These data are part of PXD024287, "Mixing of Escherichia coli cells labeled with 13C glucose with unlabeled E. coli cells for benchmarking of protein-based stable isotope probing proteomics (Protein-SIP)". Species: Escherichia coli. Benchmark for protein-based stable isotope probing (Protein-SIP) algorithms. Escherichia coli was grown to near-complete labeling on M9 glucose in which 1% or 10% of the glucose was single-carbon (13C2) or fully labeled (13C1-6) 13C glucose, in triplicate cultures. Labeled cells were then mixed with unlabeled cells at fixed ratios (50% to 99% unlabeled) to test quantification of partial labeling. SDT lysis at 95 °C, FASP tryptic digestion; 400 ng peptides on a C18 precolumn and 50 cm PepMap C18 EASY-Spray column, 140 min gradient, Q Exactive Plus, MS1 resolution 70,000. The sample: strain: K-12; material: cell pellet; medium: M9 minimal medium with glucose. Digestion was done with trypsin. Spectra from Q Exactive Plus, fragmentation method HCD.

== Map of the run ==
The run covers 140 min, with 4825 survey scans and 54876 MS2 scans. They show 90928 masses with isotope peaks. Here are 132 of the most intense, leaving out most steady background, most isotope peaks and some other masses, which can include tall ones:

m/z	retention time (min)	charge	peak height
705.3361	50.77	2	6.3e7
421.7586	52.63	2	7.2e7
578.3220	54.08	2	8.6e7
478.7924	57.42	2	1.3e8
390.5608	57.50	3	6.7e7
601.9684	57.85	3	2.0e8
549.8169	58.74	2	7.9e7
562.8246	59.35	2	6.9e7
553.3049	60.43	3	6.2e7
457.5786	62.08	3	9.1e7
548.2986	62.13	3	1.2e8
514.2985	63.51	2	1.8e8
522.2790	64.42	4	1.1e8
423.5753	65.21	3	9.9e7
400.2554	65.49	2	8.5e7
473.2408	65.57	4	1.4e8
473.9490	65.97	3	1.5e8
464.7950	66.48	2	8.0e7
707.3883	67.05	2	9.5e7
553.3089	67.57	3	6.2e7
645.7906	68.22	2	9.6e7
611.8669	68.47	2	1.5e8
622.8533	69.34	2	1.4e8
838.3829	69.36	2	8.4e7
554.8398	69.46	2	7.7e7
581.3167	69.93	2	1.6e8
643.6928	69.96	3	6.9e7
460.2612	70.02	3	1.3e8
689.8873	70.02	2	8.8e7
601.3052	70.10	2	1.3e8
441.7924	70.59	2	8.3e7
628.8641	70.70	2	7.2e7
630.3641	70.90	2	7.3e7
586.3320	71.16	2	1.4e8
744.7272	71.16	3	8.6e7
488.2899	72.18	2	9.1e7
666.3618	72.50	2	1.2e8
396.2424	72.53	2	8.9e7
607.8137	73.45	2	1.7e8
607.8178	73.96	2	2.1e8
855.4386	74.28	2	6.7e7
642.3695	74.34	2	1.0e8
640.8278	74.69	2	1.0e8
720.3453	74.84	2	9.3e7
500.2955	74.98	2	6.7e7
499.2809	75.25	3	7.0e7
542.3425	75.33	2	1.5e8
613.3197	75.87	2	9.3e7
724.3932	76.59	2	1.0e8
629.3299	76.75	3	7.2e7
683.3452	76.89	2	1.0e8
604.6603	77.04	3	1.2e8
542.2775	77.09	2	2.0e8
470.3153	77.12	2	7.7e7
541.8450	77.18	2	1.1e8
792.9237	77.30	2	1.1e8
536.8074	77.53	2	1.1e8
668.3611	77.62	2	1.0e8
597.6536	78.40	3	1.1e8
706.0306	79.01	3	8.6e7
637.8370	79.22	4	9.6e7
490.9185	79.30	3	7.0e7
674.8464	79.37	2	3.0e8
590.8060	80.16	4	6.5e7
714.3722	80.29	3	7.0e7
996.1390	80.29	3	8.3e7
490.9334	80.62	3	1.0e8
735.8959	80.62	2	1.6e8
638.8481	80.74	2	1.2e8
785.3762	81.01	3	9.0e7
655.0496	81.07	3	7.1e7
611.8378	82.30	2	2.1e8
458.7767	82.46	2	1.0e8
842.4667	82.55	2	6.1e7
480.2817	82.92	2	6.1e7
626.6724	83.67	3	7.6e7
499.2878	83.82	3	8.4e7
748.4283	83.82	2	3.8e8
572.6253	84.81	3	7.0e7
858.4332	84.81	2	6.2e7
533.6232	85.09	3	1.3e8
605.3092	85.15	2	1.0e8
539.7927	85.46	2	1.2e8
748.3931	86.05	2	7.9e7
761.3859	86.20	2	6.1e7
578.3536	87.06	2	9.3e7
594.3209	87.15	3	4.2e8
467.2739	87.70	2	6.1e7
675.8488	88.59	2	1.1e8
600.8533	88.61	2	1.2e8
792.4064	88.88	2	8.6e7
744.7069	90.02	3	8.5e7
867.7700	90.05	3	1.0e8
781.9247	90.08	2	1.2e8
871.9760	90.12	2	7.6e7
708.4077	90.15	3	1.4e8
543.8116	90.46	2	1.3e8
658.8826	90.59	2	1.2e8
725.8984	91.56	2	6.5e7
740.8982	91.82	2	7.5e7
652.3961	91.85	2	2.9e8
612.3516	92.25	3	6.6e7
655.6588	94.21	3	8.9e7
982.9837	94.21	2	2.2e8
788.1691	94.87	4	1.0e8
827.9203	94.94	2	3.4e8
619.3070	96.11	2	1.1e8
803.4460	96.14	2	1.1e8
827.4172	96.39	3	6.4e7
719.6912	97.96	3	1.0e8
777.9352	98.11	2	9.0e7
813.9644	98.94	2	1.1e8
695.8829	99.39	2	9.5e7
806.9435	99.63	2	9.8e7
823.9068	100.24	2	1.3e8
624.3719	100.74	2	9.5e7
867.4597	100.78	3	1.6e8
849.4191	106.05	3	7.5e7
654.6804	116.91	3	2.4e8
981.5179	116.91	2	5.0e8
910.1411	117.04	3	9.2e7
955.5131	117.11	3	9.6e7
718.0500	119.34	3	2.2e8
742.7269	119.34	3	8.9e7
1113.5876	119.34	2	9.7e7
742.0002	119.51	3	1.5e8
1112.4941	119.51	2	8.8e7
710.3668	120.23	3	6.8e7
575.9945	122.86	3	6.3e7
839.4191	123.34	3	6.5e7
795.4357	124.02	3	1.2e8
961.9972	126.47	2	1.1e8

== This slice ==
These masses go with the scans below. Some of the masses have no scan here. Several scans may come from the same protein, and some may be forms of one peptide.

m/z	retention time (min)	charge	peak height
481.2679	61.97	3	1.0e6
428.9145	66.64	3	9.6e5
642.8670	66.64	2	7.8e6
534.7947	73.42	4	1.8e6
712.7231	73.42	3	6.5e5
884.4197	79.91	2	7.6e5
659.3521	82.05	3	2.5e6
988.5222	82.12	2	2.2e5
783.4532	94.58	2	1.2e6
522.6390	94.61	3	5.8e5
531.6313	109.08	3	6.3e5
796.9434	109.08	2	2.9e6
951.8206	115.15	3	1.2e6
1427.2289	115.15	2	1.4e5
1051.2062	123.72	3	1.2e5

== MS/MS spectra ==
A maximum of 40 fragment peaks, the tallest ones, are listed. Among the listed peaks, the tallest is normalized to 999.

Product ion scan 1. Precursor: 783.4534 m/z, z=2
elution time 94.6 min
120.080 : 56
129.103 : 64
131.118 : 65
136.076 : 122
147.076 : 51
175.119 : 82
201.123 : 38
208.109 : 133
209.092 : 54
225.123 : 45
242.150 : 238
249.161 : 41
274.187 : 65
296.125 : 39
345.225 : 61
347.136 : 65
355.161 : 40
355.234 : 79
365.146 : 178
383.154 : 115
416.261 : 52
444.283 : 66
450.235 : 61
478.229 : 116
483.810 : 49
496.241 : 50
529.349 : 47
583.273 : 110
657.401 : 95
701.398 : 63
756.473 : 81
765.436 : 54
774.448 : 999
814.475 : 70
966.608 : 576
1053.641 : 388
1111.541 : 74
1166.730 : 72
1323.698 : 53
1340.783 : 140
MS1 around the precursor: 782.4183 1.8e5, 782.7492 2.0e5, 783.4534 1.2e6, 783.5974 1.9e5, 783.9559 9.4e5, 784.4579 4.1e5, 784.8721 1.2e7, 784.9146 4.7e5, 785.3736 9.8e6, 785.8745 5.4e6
Putative peptide: QPSSLSPLVQLAGIR
How sure: almost certain, 99%
Protein: Spermidine/putrescine import ATP-binding protein PotA (potA, P69876)
What each peak is: y1 175.119; internal-SL 201.123; b2-H2O 208.109; b2-NH3 209.092; internal-QL 242.150; b3-NH3 296.125; y3 345.225; internal-LAGI 355.234; b4-NH3 383.154; y4 416.261; y9++ 483.810; b5-NH3 496.241; y5 529.349; b6-NH3 583.273; y6 657.401; y7 756.473; precursor-H2O++ 774.448; y9 966.608; y10 1053.641; y11 1166.730; y13 1340.783

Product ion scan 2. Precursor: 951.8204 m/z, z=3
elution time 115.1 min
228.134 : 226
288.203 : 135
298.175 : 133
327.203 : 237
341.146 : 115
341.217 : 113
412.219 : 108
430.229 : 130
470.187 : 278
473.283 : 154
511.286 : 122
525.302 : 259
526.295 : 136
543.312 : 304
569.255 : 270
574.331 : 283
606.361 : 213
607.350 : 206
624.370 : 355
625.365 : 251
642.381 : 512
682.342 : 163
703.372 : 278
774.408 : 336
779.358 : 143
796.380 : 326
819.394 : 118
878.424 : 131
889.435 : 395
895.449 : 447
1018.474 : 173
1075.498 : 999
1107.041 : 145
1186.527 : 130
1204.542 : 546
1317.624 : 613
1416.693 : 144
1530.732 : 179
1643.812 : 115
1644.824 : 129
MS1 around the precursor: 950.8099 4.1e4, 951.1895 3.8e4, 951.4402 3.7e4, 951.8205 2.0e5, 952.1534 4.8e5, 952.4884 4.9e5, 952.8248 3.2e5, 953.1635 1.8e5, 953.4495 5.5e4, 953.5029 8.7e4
Putative peptide: TTINLVPENEVLNVLEGEDAETNALR
How sure: almost certain, 99%
Protein: DNA topoisomerase 1 (topA, P06612)
What each peak is: internal-IN 228.134; y2 288.203; b3-H2O 298.175; internal-NLV 327.203; internal-PEN 341.146; internal-INL 341.217; b4-H2O 412.219; b4 430.229; internal-PENE 470.187; y4 473.283; b5-H2O 525.302; b5 543.312; internal-PENEV 569.255; y5 574.331; b6-H2O 624.370; b6 642.381; internal-PENEVL 682.342; y6 703.372; y7 774.408; y8 889.435; y9 1018.474; y10 1075.498; y11-H2O 1186.527; y11 1204.542; y12 1317.624; y13 1416.693; y14 1530.732; y15 1643.812; y15 isotope 1644.824

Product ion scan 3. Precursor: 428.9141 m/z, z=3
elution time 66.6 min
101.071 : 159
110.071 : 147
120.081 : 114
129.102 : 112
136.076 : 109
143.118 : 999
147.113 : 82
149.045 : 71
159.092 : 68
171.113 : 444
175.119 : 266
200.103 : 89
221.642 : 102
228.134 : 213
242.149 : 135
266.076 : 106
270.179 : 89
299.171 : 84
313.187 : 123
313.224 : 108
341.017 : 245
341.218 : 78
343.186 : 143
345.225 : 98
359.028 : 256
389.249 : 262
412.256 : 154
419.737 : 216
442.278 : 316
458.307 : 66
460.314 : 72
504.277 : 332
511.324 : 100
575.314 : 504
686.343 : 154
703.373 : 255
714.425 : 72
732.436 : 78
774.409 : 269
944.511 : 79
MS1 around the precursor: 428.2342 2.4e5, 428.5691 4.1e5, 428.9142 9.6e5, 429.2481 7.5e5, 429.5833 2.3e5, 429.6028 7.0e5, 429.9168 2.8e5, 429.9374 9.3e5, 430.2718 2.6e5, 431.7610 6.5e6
Putative peptide: AVVAGLAQADTLR
How sure: almost certain, 99%
Protein: Enterobactin synthase component F (entF, P11454)
What each peak is: imm Q 101.071; a2 143.118; b2 171.113; y1 175.119; internal-AQ 200.103; internal-VAG 228.134; internal-AGL 242.149; b3 270.179; internal-LAQ 313.187; a4 313.224; b4 341.218; y6-H2O++ 343.186; y3 389.249; y4 504.277; b6 511.324; y5 575.314; y6-NH3 686.343; y6 703.373; y7 774.409; y9 944.511

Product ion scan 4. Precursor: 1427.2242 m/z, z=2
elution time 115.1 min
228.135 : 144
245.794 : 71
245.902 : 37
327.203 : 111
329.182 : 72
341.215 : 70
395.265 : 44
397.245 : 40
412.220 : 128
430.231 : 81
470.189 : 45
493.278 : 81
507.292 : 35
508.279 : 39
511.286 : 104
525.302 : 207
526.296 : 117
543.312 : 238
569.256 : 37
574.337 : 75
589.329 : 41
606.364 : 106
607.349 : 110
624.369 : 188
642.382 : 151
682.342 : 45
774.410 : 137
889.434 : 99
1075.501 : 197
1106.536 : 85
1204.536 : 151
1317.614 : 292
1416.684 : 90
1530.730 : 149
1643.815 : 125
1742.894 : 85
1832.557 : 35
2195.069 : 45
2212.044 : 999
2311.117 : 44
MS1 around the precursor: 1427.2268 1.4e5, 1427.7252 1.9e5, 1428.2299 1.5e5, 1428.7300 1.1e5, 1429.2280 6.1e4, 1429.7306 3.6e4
Same neutral mass as scan 2, in a different charge state and at about the same time. The peaks in common include that scan's y7, y8, y10, y11, y12, y13, y14 and y15.
Putative peptide: TTINLVPENEVLNVLEGEDAETNALR
How sure: almost certain, 99%
Protein: DNA topoisomerase 1 (topA, P06612)
What each peak is: internal-IN 228.135; internal-NLV 327.203; internal-TIN 329.182; internal-INL 341.215; b4-H2O 412.220; b4 430.231; internal-PENE 470.189; b5-H2O 525.302; b5 543.312; internal-PENEV 569.256; y5 574.337; b6-H2O 624.369; b6 642.382; internal-PENEVL 682.342; y7 774.410; y8 889.434; y10 1075.501; y20++ 1106.536; y11 1204.536; y12 1317.614; y13 1416.684; y14 1530.730; y15 1643.815; y16 1742.894; y20-NH3 2195.069; y20 2212.044; y21 2311.117

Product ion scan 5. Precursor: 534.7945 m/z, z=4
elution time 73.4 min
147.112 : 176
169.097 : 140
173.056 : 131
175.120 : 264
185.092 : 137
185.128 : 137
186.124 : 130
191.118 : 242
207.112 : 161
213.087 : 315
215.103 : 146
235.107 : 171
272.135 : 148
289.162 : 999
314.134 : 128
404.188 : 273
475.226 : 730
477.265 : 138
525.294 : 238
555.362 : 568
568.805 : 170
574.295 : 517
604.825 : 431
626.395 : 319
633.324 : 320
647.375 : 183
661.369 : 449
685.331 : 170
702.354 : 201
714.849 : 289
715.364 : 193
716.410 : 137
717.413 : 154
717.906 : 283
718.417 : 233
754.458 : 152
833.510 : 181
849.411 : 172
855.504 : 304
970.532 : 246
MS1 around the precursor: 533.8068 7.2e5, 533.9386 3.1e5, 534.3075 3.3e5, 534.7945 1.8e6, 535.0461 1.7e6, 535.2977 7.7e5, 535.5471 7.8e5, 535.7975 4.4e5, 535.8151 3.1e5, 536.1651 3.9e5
Putative peptide: VDSGKPLVFHQLIQVADNR
How sure: almost certain, 99%
Protein: Enterobactin synthase component F (entF, P11454)
What each peak is: y1 175.120; internal-GK 186.124; b2 215.103; y2-NH3 272.135; y2 289.162; y3 404.188; y4 475.226; y5 574.295; b11++ 604.825; b12++ 661.369; y6-NH3 685.331; y6 702.354; b13++ 717.906

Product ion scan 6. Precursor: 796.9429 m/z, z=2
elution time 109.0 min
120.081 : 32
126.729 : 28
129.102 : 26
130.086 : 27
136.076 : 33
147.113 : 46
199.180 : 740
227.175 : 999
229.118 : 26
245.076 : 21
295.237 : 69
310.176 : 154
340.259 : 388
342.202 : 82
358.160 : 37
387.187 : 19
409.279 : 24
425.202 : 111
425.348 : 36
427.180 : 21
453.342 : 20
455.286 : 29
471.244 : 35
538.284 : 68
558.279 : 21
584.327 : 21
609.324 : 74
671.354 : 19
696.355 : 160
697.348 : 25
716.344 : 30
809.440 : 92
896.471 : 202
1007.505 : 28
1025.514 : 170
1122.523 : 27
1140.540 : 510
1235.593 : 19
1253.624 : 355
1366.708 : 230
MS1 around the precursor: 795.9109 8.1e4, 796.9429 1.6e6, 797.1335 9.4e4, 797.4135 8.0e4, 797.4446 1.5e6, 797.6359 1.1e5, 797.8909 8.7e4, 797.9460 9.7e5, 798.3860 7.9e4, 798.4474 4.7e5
Putative peptide: LLLLDESLSALDYK
How sure: almost certain, 99%
Protein: Spermidine/putrescine import ATP-binding protein PotA (potA, P69876)
What each peak is: y1-H2O 129.102; y1-NH3 130.086; imm Y 136.076; y1 147.113; a2 199.180; b2 227.175; internal-LD 229.118; internal-DE 245.076; y2 310.176; b3 340.259; internal-LLD 342.202; internal-LDE 358.160; internal-SALD 387.187; y3 425.202; a4 425.348; b4 453.342; internal-LLLD 455.286; internal-LLDE 471.244; y4 538.284; y5 609.324; y6 696.355; y7 809.440; y8 896.471; y9-H2O 1007.505; y9 1025.514; y10-H2O 1122.523; y10 1140.540; y11 1253.624; y12 1366.708

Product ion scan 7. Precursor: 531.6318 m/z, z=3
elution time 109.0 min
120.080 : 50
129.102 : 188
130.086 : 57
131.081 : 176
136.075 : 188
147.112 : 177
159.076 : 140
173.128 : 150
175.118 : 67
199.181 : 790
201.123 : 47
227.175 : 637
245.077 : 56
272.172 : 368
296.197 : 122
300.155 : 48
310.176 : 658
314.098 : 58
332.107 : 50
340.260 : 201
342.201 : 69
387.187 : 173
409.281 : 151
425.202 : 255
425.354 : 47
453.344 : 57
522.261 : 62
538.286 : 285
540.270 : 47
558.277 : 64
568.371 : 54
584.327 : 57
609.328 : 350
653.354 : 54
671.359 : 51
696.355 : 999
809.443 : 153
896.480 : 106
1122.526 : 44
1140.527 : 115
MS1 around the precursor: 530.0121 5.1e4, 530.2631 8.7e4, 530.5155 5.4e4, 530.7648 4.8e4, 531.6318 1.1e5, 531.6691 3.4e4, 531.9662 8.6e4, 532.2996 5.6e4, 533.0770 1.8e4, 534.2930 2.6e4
The same neutral mass as scan 6, at another charge and at about the same time. Shared peaks include that scan's y2, y3, y4, y5, y6, y7, y8 and y10.
Putative peptide: LLLLDESLSALDYK
How sure: almost certain, 99%
Protein: Spermidine/putrescine import ATP-binding protein PotA (potA, P69876)
What each peak is: y1-H2O 129.102; y1-NH3 130.086; internal-SA-CO 131.081; imm Y 136.075; y1 147.112; internal-SA 159.076; internal-SL-CO 173.128; a2 199.181; internal-SL 201.123; b2 227.175; internal-DE 245.077; internal-ALD 300.155; y2 310.176; internal-DES-H2O 314.098; internal-DES 332.107; b3 340.260; internal-LLD 342.201; internal-SALD 387.187; y3 425.202; b4 453.344; y4 538.286; b5 568.371; y5 609.328; y6 696.355; y7 809.443; y8 896.480; y10-H2O 1122.526; y10 1140.527

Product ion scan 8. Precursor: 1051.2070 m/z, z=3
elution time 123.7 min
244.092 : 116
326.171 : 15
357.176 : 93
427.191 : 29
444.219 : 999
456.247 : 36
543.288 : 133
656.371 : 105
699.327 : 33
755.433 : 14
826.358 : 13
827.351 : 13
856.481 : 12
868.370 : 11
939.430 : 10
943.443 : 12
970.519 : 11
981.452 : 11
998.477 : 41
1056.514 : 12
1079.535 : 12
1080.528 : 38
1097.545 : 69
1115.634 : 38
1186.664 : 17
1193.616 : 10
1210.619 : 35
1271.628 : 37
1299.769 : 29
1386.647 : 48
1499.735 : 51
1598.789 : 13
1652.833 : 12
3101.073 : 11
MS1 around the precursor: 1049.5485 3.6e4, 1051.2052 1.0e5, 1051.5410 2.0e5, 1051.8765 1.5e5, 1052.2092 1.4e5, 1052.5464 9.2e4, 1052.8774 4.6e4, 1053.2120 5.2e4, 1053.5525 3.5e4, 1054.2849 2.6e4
Putative peptide: DQLVNEGELVLETLVIDGDENTVLVPGDR
How sure: almost certain, 99%
Protein: tRNA U34 carboxymethyltransferase (cmoB, Q8XCH5)
What each peak is: b2 244.092; b3 357.176; y4-NH3 427.191; y4 444.219; b4 456.247; y5 543.288; y6 656.371; b6 699.327; y7 755.433; y8 856.481; b8-NH3 868.370; y9 970.519; b9-NH3 981.452; b9 998.477; b10-H2O 1079.535; b10-NH3 1080.528; b10 1097.545; b11-NH3 1193.616; b11 1210.619; y12 1271.628; y13 1386.647; y14 1499.735; y15 1598.789

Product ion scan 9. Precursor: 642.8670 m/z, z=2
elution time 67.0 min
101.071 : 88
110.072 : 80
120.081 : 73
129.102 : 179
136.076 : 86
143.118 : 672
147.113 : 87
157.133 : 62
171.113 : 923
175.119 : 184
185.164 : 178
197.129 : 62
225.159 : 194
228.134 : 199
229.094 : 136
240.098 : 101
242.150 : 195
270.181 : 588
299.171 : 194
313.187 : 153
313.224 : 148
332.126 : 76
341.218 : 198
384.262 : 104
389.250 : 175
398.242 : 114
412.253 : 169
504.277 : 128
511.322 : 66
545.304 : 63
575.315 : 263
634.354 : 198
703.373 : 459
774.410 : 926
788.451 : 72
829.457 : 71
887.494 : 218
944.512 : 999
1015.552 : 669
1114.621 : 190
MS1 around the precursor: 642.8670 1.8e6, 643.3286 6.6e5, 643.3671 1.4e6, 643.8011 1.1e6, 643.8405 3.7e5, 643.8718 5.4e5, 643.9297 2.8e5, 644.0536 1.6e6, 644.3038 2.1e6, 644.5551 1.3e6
The same neutral mass as scan 3, at another charge and at about the same time. The peaks in common include scan 3's b6, y1, y3, y4, y5, y6, y7 and y9.
Putative peptide: AVVAGLAQADTLR
How sure: almost certain, 99%
Protein: Enterobactin synthase component F (entF, P11454)
What each peak is: imm Q 101.071; a2 143.118; b2 171.113; y1 175.119; internal-VAG 228.134; internal-AGL 242.150; b3 270.181; internal-LAQ 313.187; a4 313.224; b4 341.218; y3 389.250; b5 398.242; y4 504.277; b6 511.322; y5 575.315; precursor-NH3++ 634.354; y6 703.373; y7 774.410; y8 887.494; y9 944.512; y10 1015.552; y11 1114.621

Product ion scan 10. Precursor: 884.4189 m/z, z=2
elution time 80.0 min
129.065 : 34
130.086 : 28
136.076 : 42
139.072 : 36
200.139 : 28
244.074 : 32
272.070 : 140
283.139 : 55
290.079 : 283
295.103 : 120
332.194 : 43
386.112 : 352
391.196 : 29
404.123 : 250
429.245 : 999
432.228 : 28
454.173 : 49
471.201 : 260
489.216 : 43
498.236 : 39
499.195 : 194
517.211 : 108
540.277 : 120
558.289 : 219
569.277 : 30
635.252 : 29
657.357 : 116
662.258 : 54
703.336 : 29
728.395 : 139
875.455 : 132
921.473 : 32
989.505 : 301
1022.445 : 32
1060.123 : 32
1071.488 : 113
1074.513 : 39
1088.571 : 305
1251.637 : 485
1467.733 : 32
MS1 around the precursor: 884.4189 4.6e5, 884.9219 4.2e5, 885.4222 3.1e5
Putative peptide: EC[+57.0215]NIYVNFAVEPGQK
How sure: almost certain, 99%
Protein: Spermidine/putrescine import ATP-binding protein PotA (potA, P69876)
What each peak is: y1-NH3 130.086; imm Y 136.076; b2-H2O 272.070; internal-PGQ 283.139; b2 290.079; y3 332.194; b3-H2O 386.112; internal-NIY 391.196; b3 404.123; y4 429.245; internal-VNFA 432.228; a4 489.216; b4-H2O 499.195; b4 517.211; y5-H2O 540.277; y5 558.289; y6 657.357; b5-H2O 662.258; y7 728.395; y8 875.455; y9 989.505; b8-H2O 1022.445; y10 1088.571; y11 1251.637

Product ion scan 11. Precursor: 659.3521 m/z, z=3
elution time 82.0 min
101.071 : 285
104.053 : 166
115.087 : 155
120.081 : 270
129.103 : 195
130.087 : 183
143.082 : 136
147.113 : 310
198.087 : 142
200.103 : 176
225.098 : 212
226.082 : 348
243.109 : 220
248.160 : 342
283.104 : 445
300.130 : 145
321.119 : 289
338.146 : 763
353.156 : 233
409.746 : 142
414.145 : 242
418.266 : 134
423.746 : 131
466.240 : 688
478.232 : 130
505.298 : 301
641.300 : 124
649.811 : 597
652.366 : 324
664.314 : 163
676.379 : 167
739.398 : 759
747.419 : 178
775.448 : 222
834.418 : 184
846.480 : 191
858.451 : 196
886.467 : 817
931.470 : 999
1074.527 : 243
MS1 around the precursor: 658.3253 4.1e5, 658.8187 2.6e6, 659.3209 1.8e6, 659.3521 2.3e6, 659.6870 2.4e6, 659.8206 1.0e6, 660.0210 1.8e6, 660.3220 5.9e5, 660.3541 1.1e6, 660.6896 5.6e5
Putative peptide: SQHLPLVAAQPGIWMAEK
How sure: almost certain, 99%
Protein: Enterobactin synthase component F (entF, P11454)
What each peak is: imm Q 101.071; imm M 104.053; y1-H2O 129.103; y1-NH3 130.087; y1 147.113; b2-H2O 198.087; b3 353.156; b8++ 423.746; b4 466.240; y4 478.232; y5 664.314; b6 676.379; b7 775.448; y7 834.418; b8 846.480; y8 931.470
Apparently also in the isolation window: QNGMFSFSGLTK, 2+, precursor 658.82. Ions: b2 243.109; y2 248.160; b3 300.130; y4 418.266; y5 505.298; y6 652.366; y7 739.398; y8 886.467; y10 1074.527

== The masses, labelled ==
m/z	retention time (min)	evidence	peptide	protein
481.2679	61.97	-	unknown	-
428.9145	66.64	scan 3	AVVAGLAQADTLR	entF
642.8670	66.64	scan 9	AVVAGLAQADTLR	entF
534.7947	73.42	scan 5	VDSGKPLVFHQLIQVADNR	entF
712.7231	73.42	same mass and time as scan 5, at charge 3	VDSGKPLVFHQLIQVADNR	entF
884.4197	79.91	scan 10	EC[+57.0215]NIYVNFAVEPGQK	potA
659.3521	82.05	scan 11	SQHLPLVAAQPGIWMAEK	entF
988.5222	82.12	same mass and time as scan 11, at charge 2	SQHLPLVAAQPGIWMAEK	entF
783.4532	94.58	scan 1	QPSSLSPLVQLAGIR	potA
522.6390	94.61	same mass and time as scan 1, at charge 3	QPSSLSPLVQLAGIR	potA
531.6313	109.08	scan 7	LLLLDESLSALDYK	potA
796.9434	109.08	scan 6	LLLLDESLSALDYK	potA
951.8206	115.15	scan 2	TTINLVPENEVLNVLEGEDAETNALR	topA
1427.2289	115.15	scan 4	TTINLVPENEVLNVLEGEDAETNALR	topA
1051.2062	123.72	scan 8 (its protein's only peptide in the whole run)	DQLVNEGELVLETLVIDGDENTVLVPGDR	cmoB (rests on one peptide)

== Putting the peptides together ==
- Scans 1, 6, 7 and 10: 3 peptides of Spermidine/putrescine import ATP-binding protein PotA (potA, P69876). These scans cover residues 10-24, 168-181 and 275-289 of its 378 residues.
- Scans 3, 5, 9 and 11: 3 peptides of Enterobactin synthase component F (entF, P11454). These scans cover residues 2-19, 47-59 and 111-129 of its 1293 residues.